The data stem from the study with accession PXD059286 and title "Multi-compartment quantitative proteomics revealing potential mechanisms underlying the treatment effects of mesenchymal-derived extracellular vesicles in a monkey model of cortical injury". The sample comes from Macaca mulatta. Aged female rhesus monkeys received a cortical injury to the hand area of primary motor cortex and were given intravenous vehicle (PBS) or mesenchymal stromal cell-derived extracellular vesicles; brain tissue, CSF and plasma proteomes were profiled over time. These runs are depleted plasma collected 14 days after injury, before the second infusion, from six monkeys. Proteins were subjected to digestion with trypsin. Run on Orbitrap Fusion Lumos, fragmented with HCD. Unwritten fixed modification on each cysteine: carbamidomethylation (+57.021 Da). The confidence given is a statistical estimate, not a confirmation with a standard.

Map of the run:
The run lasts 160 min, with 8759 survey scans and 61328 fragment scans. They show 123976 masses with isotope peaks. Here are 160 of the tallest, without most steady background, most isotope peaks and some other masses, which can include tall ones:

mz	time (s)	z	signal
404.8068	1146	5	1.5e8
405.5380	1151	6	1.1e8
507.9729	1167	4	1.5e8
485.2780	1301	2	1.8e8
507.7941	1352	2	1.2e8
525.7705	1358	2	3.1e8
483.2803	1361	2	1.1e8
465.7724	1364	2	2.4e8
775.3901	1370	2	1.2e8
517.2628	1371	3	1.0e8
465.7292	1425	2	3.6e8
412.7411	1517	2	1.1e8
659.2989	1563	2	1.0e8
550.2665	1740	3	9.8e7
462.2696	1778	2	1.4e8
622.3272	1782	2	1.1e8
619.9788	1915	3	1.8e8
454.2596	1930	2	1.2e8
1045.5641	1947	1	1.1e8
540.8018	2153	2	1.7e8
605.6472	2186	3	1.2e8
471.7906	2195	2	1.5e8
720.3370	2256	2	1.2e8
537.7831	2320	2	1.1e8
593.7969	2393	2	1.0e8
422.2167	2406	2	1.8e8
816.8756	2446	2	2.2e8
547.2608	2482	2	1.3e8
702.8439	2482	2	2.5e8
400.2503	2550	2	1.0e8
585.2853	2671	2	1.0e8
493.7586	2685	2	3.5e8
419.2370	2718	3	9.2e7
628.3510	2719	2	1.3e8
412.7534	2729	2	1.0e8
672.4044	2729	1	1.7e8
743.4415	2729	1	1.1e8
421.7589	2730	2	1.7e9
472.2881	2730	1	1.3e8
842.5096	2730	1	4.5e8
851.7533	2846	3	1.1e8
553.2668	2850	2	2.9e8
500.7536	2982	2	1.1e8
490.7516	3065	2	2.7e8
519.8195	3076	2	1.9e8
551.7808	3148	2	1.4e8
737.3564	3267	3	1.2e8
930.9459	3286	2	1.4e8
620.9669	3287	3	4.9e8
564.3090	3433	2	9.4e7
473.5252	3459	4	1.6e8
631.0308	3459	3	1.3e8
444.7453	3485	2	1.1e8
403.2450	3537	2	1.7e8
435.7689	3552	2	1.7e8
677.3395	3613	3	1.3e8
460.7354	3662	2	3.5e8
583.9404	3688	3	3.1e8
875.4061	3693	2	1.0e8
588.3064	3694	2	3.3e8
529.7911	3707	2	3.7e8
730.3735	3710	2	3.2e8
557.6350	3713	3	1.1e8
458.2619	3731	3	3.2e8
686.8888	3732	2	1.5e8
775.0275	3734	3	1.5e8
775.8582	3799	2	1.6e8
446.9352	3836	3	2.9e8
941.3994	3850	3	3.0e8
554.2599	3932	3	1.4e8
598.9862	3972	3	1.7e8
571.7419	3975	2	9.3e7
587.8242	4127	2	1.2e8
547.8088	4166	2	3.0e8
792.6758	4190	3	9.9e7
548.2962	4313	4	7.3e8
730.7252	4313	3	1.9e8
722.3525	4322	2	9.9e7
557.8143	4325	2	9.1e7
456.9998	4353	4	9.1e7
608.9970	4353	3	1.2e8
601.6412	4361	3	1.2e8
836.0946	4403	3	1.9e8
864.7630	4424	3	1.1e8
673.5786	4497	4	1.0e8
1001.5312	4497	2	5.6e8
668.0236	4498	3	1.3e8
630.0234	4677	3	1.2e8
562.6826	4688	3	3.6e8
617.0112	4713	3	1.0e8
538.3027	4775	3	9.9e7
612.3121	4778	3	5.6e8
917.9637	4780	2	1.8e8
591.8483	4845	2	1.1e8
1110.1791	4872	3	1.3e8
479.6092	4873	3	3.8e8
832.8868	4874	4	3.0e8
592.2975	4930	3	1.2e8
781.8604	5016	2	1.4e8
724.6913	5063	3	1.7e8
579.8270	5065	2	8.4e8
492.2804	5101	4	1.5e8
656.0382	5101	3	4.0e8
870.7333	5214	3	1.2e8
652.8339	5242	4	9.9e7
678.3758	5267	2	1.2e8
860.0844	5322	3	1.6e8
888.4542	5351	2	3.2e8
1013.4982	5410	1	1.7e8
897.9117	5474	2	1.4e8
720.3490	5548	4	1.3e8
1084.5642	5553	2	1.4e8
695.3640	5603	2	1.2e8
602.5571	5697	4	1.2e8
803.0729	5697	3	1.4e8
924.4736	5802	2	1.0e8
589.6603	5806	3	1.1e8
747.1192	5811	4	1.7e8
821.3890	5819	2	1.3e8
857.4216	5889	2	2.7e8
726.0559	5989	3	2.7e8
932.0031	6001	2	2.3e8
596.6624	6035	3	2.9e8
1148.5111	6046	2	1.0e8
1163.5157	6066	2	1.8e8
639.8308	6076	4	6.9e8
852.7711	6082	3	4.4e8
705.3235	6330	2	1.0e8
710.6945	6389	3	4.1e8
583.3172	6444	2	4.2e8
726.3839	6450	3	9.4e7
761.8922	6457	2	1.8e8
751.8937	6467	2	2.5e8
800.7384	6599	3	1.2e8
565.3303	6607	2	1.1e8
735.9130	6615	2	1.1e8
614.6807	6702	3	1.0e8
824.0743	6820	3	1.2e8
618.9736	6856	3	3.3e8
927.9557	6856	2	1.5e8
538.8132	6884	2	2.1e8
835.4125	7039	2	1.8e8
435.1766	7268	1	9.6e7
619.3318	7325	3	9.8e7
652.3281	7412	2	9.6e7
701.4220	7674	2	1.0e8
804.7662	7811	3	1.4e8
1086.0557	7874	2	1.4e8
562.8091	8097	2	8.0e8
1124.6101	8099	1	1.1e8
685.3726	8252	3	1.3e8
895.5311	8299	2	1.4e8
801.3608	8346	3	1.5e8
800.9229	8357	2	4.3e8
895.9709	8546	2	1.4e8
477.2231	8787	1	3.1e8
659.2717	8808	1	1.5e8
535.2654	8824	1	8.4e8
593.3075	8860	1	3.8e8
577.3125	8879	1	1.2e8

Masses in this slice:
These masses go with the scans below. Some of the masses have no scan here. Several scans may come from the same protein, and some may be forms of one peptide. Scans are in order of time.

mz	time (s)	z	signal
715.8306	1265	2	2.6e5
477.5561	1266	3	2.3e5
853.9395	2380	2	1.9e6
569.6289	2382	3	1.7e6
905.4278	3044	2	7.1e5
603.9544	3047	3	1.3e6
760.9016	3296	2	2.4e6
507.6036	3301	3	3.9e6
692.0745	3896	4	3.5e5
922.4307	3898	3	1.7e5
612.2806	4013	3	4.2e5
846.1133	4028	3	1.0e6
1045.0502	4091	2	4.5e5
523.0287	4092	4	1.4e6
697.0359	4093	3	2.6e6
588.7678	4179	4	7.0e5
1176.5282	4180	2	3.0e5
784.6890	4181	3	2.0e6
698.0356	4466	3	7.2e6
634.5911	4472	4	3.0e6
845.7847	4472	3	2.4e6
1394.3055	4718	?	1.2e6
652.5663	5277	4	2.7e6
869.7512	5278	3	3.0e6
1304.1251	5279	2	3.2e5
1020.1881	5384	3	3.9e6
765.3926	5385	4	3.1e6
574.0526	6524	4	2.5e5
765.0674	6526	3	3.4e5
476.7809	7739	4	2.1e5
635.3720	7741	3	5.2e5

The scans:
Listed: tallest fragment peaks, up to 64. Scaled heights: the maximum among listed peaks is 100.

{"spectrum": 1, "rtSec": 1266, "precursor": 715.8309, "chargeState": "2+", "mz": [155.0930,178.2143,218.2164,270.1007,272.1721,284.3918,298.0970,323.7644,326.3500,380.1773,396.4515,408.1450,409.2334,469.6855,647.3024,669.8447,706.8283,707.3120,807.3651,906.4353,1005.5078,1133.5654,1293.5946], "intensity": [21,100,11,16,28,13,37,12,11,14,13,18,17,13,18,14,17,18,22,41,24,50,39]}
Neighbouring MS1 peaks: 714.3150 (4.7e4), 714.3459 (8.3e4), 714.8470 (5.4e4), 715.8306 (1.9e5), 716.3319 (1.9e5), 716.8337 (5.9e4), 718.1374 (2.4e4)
Assigned peaks:
a2	270.10
y2	272.17
b2	298.10
b3-18	408.15
y3	409.23
y10^2	647.30
precursor-18^2	706.83
precursor-17^2	707.31
y6	807.37
y7	906.44
y8	1005.51
y9	1133.57
y10	1293.59
Interpretation: HCQVVCTHHPR - 99%

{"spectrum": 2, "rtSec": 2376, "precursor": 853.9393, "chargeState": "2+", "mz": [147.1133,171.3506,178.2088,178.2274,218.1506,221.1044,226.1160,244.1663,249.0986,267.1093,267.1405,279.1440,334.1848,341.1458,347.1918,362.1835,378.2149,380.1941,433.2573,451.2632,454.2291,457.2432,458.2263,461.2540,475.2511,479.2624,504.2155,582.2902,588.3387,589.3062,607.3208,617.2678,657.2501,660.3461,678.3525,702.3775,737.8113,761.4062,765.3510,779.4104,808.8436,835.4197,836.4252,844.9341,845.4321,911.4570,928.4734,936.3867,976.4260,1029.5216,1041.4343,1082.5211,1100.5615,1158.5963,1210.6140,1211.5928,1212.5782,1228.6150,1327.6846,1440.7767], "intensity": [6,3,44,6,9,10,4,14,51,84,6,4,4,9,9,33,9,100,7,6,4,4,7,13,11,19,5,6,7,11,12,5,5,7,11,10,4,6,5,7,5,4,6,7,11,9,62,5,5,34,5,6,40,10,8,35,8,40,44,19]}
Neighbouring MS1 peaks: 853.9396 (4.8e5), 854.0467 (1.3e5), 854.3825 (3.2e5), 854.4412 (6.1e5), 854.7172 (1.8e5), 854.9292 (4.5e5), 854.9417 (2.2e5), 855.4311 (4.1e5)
Assigned peaks:
y1	147.11
y2	218.15
b2-18	249.10
b2	267.11
PEN internal	341.15
y3	347.19
b3-18	362.18
b3	380.19
PENL internal	454.23
y4-18	457.24
y4-17	458.23
b4-18	461.25
y4	475.25
b4	479.26
PENLQ internal	582.29
y5	588.34
b5-18	589.31
b5	607.32
b6-18	660.35
b6	678.35
y6	702.38
b7	779.41
precursor-18^2	844.93
precursor-17^2	845.43
y8-17	911.46
y8	928.47
y9	1029.52
y10	1100.56
y11-18	1210.61
y11-17	1211.59
y11	1228.62
y12	1327.68
y13	1440.78
Interpretation: EHLVQATPENLQEAK - 99%

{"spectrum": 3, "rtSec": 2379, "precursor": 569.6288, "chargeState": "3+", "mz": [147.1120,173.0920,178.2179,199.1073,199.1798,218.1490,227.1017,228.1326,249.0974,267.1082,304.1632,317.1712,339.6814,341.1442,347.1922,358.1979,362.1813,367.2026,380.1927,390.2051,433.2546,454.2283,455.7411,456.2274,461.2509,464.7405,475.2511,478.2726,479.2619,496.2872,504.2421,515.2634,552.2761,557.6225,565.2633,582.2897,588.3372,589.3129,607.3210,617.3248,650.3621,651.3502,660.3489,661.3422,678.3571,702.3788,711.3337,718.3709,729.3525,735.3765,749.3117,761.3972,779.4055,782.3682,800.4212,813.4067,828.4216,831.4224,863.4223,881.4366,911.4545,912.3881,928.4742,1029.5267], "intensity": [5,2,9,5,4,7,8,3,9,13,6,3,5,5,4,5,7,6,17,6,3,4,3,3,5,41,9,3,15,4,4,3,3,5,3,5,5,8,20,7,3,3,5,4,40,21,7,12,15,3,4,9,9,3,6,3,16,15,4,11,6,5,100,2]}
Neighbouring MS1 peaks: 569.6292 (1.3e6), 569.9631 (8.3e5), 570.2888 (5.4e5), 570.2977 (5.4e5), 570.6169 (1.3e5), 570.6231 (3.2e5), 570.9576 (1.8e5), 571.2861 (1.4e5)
The same neutral mass as scan 2, at another charge and at about the same time. Shared peaks include scan 2's y1, y2, y3, y4, y5, y6, y8 and y9.
Assigned peaks:
y1	147.11
AT internal	173.09
TP internal	199.11
y2	218.15
PE internal	227.10
VQ internal	228.13
b2-18	249.10
b2	267.11
b5^2	304.16
b6^2	339.68
PEN internal	341.14
y3	347.19
b3-18	362.18
b3	380.19
b7^2	390.21
PENL internal	454.23
y8-17^2	456.23
b4-18	461.25
y8^2	464.74
y4	475.25
b4	479.26
y9^2	515.26
PENLQ internal	582.29
y5	588.34
b5-18	589.31
b5	607.32
a6	650.36
b6-18	660.35
b6	678.36
y6	702.38
PENLQE internal	711.33
b7-18	761.40
b7	779.41
y7-18	813.41
y7	831.42
y8-17	911.45
y8	928.47
y9	1029.53
Interpretation: EHLVQATPENLQEAK - 99%
Likely also present: LRTEGDGVYTLNNEK/3 at m/z 570.29, with y4 504.24, y5 617.32, y6 718.37, b7 729.35, b8 828.42, y7 881.44

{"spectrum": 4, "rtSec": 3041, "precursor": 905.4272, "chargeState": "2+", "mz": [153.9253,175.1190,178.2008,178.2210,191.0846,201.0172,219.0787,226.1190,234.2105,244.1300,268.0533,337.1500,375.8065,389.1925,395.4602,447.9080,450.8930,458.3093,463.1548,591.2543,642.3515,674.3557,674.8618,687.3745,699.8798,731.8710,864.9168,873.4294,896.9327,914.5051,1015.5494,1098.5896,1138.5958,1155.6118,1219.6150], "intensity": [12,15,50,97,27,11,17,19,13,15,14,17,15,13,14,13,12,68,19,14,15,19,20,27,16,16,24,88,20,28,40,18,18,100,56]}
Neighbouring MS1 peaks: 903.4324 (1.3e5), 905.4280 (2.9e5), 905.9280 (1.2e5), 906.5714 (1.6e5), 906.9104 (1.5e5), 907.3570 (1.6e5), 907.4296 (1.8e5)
Assigned peaks:
y1	175.12
a2	191.08
b2	219.08
y4	458.31
b4	463.15
b5	591.25
y12^2	674.36
y12^2 M+1	674.86
y6	687.37
y13^2	731.87
precursor-64^2	873.43
y8	914.51
y9	1015.55
y10-64	1098.59
y11-64	1155.61
y11	1219.62
Interpretation: SMEDKGM(+15.99)TNINDGLLR - 99%

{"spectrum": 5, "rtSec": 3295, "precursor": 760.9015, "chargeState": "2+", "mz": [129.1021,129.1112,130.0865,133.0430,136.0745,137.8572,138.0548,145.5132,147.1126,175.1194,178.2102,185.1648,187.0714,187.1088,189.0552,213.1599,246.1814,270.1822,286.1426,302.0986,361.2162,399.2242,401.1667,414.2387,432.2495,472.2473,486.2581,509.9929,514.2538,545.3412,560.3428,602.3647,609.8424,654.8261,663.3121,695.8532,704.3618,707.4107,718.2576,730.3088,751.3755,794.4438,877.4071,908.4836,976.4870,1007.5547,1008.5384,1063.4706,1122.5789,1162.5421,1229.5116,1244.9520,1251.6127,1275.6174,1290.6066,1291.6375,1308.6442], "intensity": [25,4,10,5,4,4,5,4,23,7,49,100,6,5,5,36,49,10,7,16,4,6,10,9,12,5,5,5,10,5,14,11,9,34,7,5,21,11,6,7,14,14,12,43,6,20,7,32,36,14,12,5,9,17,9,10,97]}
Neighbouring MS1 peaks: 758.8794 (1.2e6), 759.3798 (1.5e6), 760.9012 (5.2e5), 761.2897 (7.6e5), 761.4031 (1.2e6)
Assigned peaks:
y1-18	129.10
y1-17	130.09
y1	147.11
a2	185.16
GE internal	187.07
b2	213.16
y2	246.18
b3	270.18
VGE internal	286.14
GED internal	302.10
b4	399.22
VGED internal	401.17
y4-18	414.24
y4	432.25
a5	486.26
b5	514.25
y5	560.34
y12^2	654.83
y13-17^2	695.85
y13^2	704.36
y6	707.41
y7	794.44
y8	908.48
y9	1007.55
y10	1122.58
y11	1251.61
b12	1275.62
y12	1308.64
Interpretation: LVGEDVNSFKADVK - 99%

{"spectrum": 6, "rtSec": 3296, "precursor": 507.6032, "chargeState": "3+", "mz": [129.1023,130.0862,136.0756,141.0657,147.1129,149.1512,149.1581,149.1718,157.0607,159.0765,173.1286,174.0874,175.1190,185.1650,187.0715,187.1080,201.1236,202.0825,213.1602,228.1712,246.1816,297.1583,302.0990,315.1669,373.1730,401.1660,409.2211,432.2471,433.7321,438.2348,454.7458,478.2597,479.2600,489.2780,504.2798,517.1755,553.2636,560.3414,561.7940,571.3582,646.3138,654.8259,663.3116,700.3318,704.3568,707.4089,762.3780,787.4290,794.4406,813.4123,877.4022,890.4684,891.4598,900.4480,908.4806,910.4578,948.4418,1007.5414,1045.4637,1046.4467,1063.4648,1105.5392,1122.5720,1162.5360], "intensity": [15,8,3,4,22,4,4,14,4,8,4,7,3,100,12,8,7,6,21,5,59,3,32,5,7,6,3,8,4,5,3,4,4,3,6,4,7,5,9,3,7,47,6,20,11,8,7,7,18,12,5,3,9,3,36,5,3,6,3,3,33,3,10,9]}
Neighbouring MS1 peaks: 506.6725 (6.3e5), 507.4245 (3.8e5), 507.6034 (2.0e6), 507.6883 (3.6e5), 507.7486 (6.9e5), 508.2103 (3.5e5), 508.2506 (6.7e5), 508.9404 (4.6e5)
Same neutral mass as scan 5, at another charge and at about the same time. The peaks in common include that scan's y4, y5, y6, y7, y8, y10, y12^2 and y13^2.
Assigned peaks:
y1-18	129.10
y1-17	130.09
y1	147.11
GE-28 internal	159.08
a2	185.17
GE internal	187.07
b2	213.16
y2-18	228.17
y2	246.18
GED internal	302.10
VGED internal	401.17
y4	432.25
y8^2	454.75
y9^2	504.28
y5	560.34
y10^2	561.79
y12-17^2	646.31
y12^2	654.83
y13^2	704.36
y6	707.41
y7	794.44
y8-18	890.47
y8-17	891.46
y8	908.48
y10	1122.57
Interpretation: LVGEDVNSFKADVK - 99%
Likely also present: NSLFDYQK/2 at m/z 507.75, with b2 202.08, b3 315.17, y3 438.23, y4 553.26, y5 700.33, y6 813.41, y7 900.45

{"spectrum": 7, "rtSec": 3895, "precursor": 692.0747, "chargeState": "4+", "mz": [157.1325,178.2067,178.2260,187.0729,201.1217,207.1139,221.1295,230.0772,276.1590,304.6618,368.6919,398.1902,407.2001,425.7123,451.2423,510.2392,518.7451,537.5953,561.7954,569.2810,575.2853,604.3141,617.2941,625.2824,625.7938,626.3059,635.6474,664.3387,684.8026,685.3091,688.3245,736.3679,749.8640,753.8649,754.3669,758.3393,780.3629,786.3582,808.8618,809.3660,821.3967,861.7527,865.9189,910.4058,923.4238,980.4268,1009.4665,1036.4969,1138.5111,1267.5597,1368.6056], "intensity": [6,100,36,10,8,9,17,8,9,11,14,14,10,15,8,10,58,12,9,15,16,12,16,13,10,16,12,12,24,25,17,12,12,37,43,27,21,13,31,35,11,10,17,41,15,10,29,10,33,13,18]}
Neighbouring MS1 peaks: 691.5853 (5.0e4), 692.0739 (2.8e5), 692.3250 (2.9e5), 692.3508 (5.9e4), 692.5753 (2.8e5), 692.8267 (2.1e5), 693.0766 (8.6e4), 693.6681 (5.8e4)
Assigned peaks:
b2	187.07
ND internal	230.08
y2	276.16
b6^2	304.66
b8^2	368.69
y6^2	398.19
y3	407.20
b11-17^2	510.24
b11^2	518.75
b12^2	575.29
b13-17^2	617.29
y10-18^2	625.28
y5	664.34
y11^2	684.80
y11^2 M+1	685.31
b8	736.37
b15^2	749.86
y12^2	758.34
y13^2	808.86
y13^2 M+1	809.37
y7	910.41
y8	1009.47
b11	1036.50
y9	1138.51
y10	1267.56
y11	1368.61
Interpretation: ADVKGHGAANDLTFTEEVDMKEMEK - 99%

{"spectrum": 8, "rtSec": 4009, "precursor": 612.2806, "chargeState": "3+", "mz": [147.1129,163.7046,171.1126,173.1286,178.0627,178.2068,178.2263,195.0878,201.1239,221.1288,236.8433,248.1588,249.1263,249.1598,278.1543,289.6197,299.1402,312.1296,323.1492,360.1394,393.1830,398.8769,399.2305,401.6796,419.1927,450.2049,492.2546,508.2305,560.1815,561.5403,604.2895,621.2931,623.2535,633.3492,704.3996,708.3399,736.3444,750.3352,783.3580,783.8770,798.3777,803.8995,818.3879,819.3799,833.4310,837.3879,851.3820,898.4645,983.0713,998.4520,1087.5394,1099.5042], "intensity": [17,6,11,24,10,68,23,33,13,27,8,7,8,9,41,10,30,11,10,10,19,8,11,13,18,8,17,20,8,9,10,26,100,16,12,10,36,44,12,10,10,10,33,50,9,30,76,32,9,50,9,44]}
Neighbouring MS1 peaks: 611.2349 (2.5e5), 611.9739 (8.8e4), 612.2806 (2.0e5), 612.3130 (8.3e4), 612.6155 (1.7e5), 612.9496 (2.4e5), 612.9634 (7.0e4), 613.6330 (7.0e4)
Assigned peaks:
y1	147.11
b2	195.09
TF-28 internal	221.13
TF internal	249.13
y2	278.15
b7^2	312.13
b4	323.15
TEE internal	360.14
y3	393.18
b9^2	419.19
y4	492.25
b6	508.23
y5	621.29
b7	623.25
a8	708.34
b8	736.34
y6	750.34
y14-18^2	783.36
b9-18	819.38
b9	837.39
y7	851.38
y8	998.45
y9	1099.50
Interpretation: GHGAANDLTFTEEVDMK - 99%

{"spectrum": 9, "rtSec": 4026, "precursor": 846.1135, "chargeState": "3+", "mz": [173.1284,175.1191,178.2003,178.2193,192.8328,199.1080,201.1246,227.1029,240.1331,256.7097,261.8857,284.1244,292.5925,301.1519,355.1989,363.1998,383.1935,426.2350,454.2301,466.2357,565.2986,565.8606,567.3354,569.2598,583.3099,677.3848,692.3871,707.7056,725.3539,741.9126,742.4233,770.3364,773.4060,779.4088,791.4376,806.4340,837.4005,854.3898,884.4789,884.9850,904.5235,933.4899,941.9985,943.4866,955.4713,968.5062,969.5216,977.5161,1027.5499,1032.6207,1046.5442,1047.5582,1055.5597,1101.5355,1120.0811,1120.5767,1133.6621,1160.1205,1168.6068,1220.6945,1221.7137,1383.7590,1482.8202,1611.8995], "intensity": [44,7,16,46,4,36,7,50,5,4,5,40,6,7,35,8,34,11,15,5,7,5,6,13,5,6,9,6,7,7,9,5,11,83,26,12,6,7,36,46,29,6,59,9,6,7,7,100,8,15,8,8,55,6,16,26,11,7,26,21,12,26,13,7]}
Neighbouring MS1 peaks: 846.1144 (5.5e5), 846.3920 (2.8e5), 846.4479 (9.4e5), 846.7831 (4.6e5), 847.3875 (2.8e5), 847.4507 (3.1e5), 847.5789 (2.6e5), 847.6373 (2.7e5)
Assigned peaks:
a2	173.13
y1	175.12
PE-28 internal	199.11
b2	201.12
PE internal	227.10
PEG internal	284.12
y3	363.20
PEGV internal	383.19
PEGVA internal	454.23
b5-18	466.24
b6-18	565.30
y10^2	567.34
PEGVAN(+0.98) internal	569.26
b6	583.31
y6	677.38
y12^2	692.39
y13^2	741.91
y22^3	779.41
y7	791.44
y14^2	806.43
y16^2	884.48
y16^2 M+1	884.99
y8	904.52
y17-17^2	933.49
y17^2	942.00
y18-18^2	968.51
y18^2	977.52
y9	1032.62
y20-18^2	1046.54
y20^2	1055.56
y21^2	1120.08
y21^2 M+1	1120.58
y10	1133.66
y22^2	1168.61
y11	1220.69
y12	1383.76
y13	1482.82
Interpretation: SLPEGVAN(+0.98)GVEVYSTKINSKVTSR - 98%

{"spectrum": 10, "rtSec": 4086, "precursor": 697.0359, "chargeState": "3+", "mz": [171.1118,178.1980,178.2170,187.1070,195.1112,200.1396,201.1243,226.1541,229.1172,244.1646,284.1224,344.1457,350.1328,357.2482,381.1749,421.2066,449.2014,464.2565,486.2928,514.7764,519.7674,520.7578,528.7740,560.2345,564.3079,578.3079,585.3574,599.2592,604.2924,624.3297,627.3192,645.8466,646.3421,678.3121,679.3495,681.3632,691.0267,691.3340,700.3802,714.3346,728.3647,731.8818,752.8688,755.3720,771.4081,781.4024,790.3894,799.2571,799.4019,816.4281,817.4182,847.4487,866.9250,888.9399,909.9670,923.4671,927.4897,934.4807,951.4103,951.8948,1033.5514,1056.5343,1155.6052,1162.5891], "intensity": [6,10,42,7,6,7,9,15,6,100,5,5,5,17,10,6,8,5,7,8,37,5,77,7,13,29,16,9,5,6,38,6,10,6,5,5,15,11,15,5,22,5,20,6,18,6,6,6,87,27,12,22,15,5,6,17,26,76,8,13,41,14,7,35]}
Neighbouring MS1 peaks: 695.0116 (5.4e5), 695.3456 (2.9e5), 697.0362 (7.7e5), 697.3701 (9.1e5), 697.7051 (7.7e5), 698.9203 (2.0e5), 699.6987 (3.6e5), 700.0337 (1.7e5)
Assigned peaks:
b2	171.11
VS internal	187.11
AK internal	200.14
EV-28 internal	201.12
y2-18	226.15
EV internal	229.12
y2	244.16
DVE internal	344.15
SFD internal	350.13
y3	357.25
VSFD internal	449.20
b9^2	464.26
y4	486.29
b10-18^2	519.77
b10^2	528.77
b11^2	578.31
y5	585.36
b6	627.32
y11^2	645.85
y12^2	681.36
precursor-18^3	691.03
y6	700.38
b7	728.36
y13^2	731.88
b14^2	752.87
a8	771.41
b8-18	781.40
b8	799.40
y7	847.45
b16^2	866.93
b17^2	923.47
b9	927.49
y8	934.48
y9	1033.55
b10	1056.53
b11	1155.61
y10	1162.59
Interpretation: AVNRADTAKEVSFDVELPK - 99%

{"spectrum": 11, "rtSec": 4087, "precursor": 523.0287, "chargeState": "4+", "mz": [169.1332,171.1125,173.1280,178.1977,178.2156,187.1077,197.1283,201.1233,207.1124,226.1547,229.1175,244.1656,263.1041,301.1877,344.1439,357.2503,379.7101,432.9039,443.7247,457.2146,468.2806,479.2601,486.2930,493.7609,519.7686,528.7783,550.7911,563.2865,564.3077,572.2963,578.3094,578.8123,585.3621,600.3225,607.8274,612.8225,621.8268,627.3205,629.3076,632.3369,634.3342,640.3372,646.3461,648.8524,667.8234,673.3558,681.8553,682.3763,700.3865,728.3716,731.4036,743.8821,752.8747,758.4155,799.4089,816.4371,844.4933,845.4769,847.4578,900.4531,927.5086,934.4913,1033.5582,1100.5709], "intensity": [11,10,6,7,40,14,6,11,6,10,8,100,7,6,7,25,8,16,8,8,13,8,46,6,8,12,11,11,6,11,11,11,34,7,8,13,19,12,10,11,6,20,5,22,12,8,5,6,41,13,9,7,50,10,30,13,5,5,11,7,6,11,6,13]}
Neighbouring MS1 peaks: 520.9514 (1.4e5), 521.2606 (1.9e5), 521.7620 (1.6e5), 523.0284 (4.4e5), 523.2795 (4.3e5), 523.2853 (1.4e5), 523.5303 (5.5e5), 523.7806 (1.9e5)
Same neutral mass as scan 10, at another charge and at about the same time. Shared peaks include scan 10's y2, y3, y4, y5, y6, y7, y8 and y9.
Assigned peaks:
b2	171.11
VS internal	187.11
EV-28 internal	201.12
y2-18	226.15
EV internal	229.12
y2	244.17
FD internal	263.10
TAK internal	301.19
DVE internal	344.14
y3	357.25
NRAD internal	457.21
y4-18	468.28
y4	486.29
b10-18^2	519.77
b10^2	528.78
b11^2	578.31
b11^2 M+1	578.81
y5	585.36
b12-18^2	612.82
b12^2	621.83
b6	627.32
y17^3	640.34
y18^3	673.36
y6-18	682.38
y6	700.39
b7	728.37
b14^2	752.87
b8	799.41
y7	847.46
b9	927.51
y8	934.49
y9	1033.56
Interpretation: AVNRADTAKEVSFDVELPK - 99%

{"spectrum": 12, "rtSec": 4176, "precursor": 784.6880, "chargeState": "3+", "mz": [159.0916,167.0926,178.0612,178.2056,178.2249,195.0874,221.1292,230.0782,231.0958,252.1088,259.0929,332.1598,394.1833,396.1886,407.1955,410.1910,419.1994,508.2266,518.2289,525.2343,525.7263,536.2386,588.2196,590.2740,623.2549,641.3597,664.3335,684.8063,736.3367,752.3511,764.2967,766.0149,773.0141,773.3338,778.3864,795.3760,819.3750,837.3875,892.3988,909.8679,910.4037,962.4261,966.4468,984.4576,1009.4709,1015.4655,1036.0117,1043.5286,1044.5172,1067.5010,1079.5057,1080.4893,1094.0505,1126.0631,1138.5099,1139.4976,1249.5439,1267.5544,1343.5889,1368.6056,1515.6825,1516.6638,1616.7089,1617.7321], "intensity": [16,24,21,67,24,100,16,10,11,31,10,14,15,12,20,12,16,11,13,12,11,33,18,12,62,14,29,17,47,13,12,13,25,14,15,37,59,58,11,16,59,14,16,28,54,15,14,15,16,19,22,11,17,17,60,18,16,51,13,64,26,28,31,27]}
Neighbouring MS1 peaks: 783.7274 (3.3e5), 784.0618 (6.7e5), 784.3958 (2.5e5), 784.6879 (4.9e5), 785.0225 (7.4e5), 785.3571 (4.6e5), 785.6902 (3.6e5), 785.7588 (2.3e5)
Relative to scan 7, this peptide measures about 413.23 Da lighter. The peaks in common include scan 7's y3, y5, y7, y8, y9, y10, y11 and y11^2. Moved by the same mass: scan 7's b11 to 623.25 (b7 here).
Assigned peaks:
a2	167.09
b2	195.09
ND internal	230.08
TE internal	231.10
b3	252.11
EE internal	259.09
b5	394.18
y3	407.20
b9-18^2	410.19
b9^2	419.20
b6	508.23
y4-18	518.23
y4	536.24
b7	623.25
y5	664.33
y11^2	684.81
b8	736.34
y6	795.38
b9-18	819.38
b9	837.39
y7-18	892.40
y7	910.40
b10-18	966.45
b10	984.46
y8	1009.47
y17^2	1015.47
b11-18	1067.50
y9	1138.51
y20-17^2	1139.50
y10-18	1249.54
y10	1267.55
b13	1343.59
y11	1368.61
y12	1515.68
y13	1616.71
Interpretation: GHGAANDLTFTEEVDMKEMEK - 99%

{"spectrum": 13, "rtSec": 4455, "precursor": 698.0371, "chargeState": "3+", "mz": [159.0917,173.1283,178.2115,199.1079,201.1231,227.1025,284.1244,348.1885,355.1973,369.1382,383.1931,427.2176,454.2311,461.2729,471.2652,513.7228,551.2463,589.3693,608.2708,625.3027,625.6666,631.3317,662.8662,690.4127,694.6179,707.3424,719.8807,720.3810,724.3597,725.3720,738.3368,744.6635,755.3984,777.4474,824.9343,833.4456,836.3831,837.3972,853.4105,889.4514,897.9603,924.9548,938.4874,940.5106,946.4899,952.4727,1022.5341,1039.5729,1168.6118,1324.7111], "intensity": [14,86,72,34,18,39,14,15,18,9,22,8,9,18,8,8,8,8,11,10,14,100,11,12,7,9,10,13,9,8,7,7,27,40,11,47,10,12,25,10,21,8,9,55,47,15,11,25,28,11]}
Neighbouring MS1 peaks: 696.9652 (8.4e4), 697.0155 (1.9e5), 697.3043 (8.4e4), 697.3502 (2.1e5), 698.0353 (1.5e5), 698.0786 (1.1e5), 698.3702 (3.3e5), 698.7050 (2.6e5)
Relative to scan 9, this peptide measures about 444.23 Da lighter. The peaks in common include that scan's b2. Moved by the same mass, divided by the ion's charge: that scan's y17^2 to 719.88 (y13^2 here), y18^2 to 755.40 (y14^2 here), y20^2 to 833.45 (y16^2 here), y21^2 to 897.96 (y17^2 here), y22^2 to 946.49 (y18^2 here).
Assigned peaks:
a2	173.13
PE-28 internal	199.11
b2	201.12
PE internal	227.10
PEG internal	284.12
y3	348.19
PEGV internal	383.19
b4	427.22
PEGVA internal	454.23
y4	461.27
y5	589.37
y18^3	631.33
y12^2	662.87
y6	690.41
y13^2	719.88
y13^2 M+1	720.38
y14^2	755.40
y7	777.45
y16-17^2	824.93
y16^2	833.45
y17-17^2	889.45
y17^2	897.96
y8	940.51
y18^2	946.49
y9	1039.57
y10	1168.61
y12	1324.71
Interpretation: SLPEGVANGVEVYSTKINSK - 99%

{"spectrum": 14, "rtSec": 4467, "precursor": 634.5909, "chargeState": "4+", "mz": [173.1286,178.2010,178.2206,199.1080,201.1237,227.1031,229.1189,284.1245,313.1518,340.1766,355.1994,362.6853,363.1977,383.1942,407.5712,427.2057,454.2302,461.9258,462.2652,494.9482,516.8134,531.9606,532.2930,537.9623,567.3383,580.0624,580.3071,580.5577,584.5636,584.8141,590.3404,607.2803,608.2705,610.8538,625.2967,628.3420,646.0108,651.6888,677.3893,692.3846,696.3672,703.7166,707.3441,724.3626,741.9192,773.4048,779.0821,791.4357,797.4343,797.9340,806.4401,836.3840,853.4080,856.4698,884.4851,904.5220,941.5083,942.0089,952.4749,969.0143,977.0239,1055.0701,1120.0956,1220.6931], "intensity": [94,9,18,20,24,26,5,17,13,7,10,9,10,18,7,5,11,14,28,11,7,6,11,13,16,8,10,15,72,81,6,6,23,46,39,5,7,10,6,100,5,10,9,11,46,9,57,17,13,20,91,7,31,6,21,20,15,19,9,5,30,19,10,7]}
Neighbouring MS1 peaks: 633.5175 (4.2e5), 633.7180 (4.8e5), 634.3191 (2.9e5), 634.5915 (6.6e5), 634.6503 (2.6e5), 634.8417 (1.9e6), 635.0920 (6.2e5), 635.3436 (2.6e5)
Compared with scan 9, this peptide measures about 0.98 Da lighter. Shared peaks include that scan's y7, y8, y10^2, y11, y12^2, y13^2, y14^2 and y16^2. Shifted by that mass, divided by the ion's charge: that scan's y17^2 to 941.51, y18^2 to 977.02, y20^2 to 1055.07, y22^3 to 779.08.
Assigned peaks:
a2	173.13
PE-28 internal	199.11
b2	201.12
PE internal	227.10
VE internal	229.12
PEG internal	284.12
y3	363.20
PEGV internal	383.19
y11^3	407.57
PEGVA internal	454.23
y12^3	461.93
y4	462.27
y13^3	494.95
y9^2	516.81
y14^3	537.96
y10^2	567.34
y22^4	584.56
y22^4 M+1	584.81
y11^2	610.85
y18^3	651.69
y6	677.39
y12^2	692.38
y20^3	703.72
y13^2	741.92
y22^3	779.08
y7	791.44
y14-18^2	797.43
y14-17^2	797.93
y14^2	806.44
y16^2	884.49
y8	904.52
y17^2	941.51
y17^2 M+1	942.01
y18^2	977.02
y20^2	1055.07
y11	1220.69
Interpretation: SLPEGVANGVEVYSTKINSKVTSR - 99%

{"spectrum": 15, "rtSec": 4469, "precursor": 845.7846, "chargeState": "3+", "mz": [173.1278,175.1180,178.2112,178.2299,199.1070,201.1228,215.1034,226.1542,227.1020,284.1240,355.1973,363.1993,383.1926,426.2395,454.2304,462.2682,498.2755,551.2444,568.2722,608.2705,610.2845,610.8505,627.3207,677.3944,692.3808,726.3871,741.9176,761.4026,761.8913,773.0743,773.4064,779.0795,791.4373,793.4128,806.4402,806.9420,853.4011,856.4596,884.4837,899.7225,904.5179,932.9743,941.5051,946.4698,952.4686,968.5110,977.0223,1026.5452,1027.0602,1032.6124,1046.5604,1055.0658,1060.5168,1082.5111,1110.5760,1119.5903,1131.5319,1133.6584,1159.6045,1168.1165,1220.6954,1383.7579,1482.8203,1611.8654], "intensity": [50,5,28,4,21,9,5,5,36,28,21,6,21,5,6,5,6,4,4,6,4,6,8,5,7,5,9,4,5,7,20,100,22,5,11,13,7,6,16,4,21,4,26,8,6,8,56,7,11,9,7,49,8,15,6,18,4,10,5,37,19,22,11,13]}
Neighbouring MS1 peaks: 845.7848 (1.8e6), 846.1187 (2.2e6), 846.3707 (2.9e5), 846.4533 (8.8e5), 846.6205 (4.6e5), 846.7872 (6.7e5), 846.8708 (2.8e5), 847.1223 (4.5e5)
The same neutral mass as scan 14, in a different charge state and at about the same time. Shared peaks include scan 14's y12^2, y13^2, y14^2, y16^2, y17^2, y18^2, y20^2 and y22^3.
Assigned peaks:
a2	173.13
y1	175.12
PE-28 internal	199.11
b2	201.12
PE internal	227.10
PEG internal	284.12
y3	363.20
PEGV internal	383.19
PEGVA internal	454.23
y4	462.27
PEGVAN internal	568.27
y11^2	610.85
y6	677.39
y12^2	692.38
y13^2	741.92
y22^3	779.08
y7	791.44
y14^2	806.44
y14^2 M+1	806.94
y16^2	884.48
y8	904.52
y17^2	941.51
y18-17^2	968.51
y18^2	977.02
y9	1032.61
y20-17^2	1046.56
y20^2	1055.07
y21-18^2	1110.58
y21^2	1119.59
y10	1133.66
y22-17^2	1159.60
y22^2	1168.12
y11	1220.70
y12	1383.76
y13	1482.82
y14	1611.87
Interpretation: SLPEGVANGVEVYSTKINSKVTSR - 99%

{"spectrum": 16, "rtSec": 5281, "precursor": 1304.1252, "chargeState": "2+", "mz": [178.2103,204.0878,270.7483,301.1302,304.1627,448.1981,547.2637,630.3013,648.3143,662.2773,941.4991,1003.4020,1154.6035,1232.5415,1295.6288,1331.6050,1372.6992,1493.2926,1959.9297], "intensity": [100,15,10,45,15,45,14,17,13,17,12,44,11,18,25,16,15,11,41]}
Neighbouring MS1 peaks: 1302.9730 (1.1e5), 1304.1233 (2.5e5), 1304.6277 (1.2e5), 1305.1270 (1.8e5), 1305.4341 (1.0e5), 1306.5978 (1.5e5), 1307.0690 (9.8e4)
Assigned peaks:
b2	301.13
y2	304.16
b3	448.20
b4	547.26
b5-18	630.30
b5	648.31
y5	662.28
b8-18	941.50
y8	1003.40
y10	1232.54
precursor-17^2	1295.63
y11	1331.61
y17	1959.93
Interpretation: YHFVTPLTSMVVTKPEDNEDER - 90%

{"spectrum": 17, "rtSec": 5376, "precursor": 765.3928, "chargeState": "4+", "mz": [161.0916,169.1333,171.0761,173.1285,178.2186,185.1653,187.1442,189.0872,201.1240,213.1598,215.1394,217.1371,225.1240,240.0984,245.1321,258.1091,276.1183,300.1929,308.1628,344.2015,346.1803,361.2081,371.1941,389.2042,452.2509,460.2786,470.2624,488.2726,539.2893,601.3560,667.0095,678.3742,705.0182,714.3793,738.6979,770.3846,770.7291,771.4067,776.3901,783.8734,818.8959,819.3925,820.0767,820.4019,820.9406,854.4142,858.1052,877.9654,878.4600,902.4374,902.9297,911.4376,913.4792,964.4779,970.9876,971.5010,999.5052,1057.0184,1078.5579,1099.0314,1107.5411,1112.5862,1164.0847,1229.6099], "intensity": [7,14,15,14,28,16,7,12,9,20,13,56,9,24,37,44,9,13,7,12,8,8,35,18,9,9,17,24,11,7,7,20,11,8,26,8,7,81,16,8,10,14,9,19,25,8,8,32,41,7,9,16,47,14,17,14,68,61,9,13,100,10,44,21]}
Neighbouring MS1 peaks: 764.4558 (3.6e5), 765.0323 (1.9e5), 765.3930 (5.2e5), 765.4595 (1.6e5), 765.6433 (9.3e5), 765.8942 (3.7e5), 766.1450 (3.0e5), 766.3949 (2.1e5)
Assigned peaks:
a2	161.09
b2-18	171.08
SI-28 internal	173.13
IV-28 internal	185.17
LT-28 internal	187.14
b2	189.09
SI internal	201.12
IV internal	213.16
LT internal	215.14
IM-28 internal	217.14
IM internal	245.13
b3-18	258.11
b3	276.12
SIV internal	300.19
VIM internal	344.20
MLT internal	346.18
a4	361.21
b4-18	371.19
b4	389.20
a5	460.28
b5-18	470.26
b5	488.27
b6	601.36
y11^2	678.37
y19^3	705.02
y20^3	738.70
y13^2	771.41
y21^3	776.39
y22^3	820.08
y14^2	820.94
y15^2	877.97
y15^2 M+1	878.46
y16^2	913.48
y17^2	970.99
y18^2	999.51
y19^2	1057.02
y20-17^2	1099.03
y20^2	1107.54
y21^2	1164.08
y22^2	1229.61
Interpretation: STSIVIMLTDGDANVGESRPEKIQENVR - 99%

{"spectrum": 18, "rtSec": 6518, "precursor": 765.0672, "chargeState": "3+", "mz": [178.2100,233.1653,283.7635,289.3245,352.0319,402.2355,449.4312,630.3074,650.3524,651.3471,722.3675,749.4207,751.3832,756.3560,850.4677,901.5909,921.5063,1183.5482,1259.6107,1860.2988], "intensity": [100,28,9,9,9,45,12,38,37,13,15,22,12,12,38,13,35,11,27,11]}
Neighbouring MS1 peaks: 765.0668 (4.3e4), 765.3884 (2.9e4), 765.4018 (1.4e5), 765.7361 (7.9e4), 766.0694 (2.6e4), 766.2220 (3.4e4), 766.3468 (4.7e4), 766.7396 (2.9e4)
Assigned peaks:
a2	233.17
y4	402.24
b11^2	630.31
y6	650.35
b13^2	722.37
y7	749.42
y8	850.47
y9	921.51
b11	1259.61
Interpretation: LFKDIHFEGGDIATVFTPSAK - 90%

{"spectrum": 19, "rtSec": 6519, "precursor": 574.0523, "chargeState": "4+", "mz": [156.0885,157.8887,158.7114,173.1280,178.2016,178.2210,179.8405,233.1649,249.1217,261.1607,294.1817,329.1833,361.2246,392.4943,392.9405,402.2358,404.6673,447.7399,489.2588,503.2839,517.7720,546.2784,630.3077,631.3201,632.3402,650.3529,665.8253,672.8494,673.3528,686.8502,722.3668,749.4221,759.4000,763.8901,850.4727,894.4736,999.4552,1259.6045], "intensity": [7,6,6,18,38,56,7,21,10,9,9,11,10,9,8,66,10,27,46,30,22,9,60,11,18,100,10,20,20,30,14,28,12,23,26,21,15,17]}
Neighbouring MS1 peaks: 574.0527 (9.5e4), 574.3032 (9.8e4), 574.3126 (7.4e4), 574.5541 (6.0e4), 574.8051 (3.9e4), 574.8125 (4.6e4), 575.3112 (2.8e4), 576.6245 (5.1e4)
Same neutral mass as scan 18, in a different charge state and at about the same time. The peaks in common include that scan's b11, b11^2, b13^2, y4, y6, y7 and y8.
Assigned peaks:
a2	233.16
FT internal	249.12
b2	261.16
y4	402.24
y5	503.28
b11^2	630.31
b17^3	631.32
y13^2	632.34
y6	650.35
b12^2	686.85
b13^2	722.37
y7	749.42
b14-18^2	763.89
y8	850.47
b11	1259.60
Interpretation: LFKDIHFEGGDIATVFTPSAK - 90%

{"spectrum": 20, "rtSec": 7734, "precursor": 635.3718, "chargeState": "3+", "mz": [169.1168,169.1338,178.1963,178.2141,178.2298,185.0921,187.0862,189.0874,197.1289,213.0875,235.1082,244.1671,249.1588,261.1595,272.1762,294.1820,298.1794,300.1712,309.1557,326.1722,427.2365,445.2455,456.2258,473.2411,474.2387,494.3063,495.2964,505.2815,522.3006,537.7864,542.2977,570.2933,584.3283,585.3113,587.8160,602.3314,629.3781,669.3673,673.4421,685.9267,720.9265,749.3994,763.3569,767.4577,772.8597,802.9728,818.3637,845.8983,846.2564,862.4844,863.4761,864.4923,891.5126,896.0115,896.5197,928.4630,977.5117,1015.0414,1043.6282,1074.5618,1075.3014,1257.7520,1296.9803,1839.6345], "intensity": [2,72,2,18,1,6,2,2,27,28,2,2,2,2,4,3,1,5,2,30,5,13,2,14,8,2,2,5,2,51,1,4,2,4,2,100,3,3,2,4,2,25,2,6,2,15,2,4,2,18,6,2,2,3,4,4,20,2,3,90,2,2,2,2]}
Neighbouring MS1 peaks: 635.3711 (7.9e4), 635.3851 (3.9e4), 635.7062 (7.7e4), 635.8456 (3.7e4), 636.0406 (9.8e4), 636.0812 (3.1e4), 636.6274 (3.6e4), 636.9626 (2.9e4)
Assigned peaks:
a2	272.18
b2	300.17
y10^2	629.38
y5	673.44
y11^2	685.93
y12^2	767.46
y13^2	802.97
y14^2	896.01
y14^2 M+1	896.52
y8	1043.63
y10	1257.75
Interpretation: LWAYLTIEQLLEKRK - 90%

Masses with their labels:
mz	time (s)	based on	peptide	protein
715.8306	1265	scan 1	HCQVVCTHHPR	F11
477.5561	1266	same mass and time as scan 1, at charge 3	HCQVVCTHHPR	F11
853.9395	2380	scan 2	EHLVQATPENLQEAK	ITIH3
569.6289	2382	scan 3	EHLVQATPENLQEAK	ITIH3
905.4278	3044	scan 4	SMEDKGM(+15.99)TNINDGLLR	ITIH3
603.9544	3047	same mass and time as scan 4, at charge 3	SMEDKGM(+15.99)TNINDGLLR	ITIH3
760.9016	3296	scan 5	LVGEDVNSFKADVK	ITIH3
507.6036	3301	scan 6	LVGEDVNSFKADVK	ITIH3
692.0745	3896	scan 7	ADVKGHGAANDLTFTEEVDMKEMEK	ITIH3
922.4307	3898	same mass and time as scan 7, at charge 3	ADVKGHGAANDLTFTEEVDMKEMEK	ITIH3
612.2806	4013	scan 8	GHGAANDLTFTEEVDMK	ITIH3
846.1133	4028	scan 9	SLPEGVAN(+0.98)GVEVYSTKINSKVTSR	ITIH3
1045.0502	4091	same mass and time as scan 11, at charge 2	AVNRADTAKEVSFDVELPK	ITIH3
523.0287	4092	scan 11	AVNRADTAKEVSFDVELPK	ITIH3
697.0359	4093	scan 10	AVNRADTAKEVSFDVELPK	ITIH3
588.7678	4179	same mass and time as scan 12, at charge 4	GHGAANDLTFTEEVDMKEMEK	ITIH3
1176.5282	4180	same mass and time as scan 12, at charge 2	GHGAANDLTFTEEVDMKEMEK	ITIH3
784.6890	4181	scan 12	GHGAANDLTFTEEVDMKEMEK	ITIH3
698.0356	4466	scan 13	SLPEGVANGVEVYSTKINSK	ITIH3
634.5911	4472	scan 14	SLPEGVANGVEVYSTKINSKVTSR	ITIH3
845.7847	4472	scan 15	SLPEGVANGVEVYSTKINSKVTSR	ITIH3
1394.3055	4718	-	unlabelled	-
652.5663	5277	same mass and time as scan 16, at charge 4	YHFVTPLTSMVVTKPEDNEDER	ITIH3
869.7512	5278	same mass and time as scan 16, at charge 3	YHFVTPLTSMVVTKPEDNEDER	ITIH3
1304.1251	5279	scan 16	YHFVTPLTSMVVTKPEDNEDER	ITIH3
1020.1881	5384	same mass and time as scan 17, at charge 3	STSIVIMLTDGDANVGESRPEKIQENVR	ITIH3
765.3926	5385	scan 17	STSIVIMLTDGDANVGESRPEKIQENVR	ITIH3
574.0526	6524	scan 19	LFKDIHFEGGDIATVFTPSAK	F11
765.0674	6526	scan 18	LFKDIHFEGGDIATVFTPSAK	F11
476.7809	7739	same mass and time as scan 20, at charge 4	LWAYLTIEQLLEKRK	ITIH3
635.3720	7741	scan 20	LWAYLTIEQLLEKRK	ITIH3

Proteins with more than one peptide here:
- Scans 1, 18 and 19: 2 peptides of Coagulation factor XI (F11, F6PJ95). These scans cover residues 24-55 of its 625 residues.
- Scans 2, 3, 4, 5, 6, 7, 8, 9, 10, 11, 12, 13, 14, 15, 16, 17 and 20: 12 peptides of Inter-alpha-trypsin inhibitor heavy chain H3 (ITIH3, F7GAT4). These scans cover residues 34-57, 67-85, 334-348, 353-368, 386-413, 507-541, 557-571 and 592-613 of its 891 residues.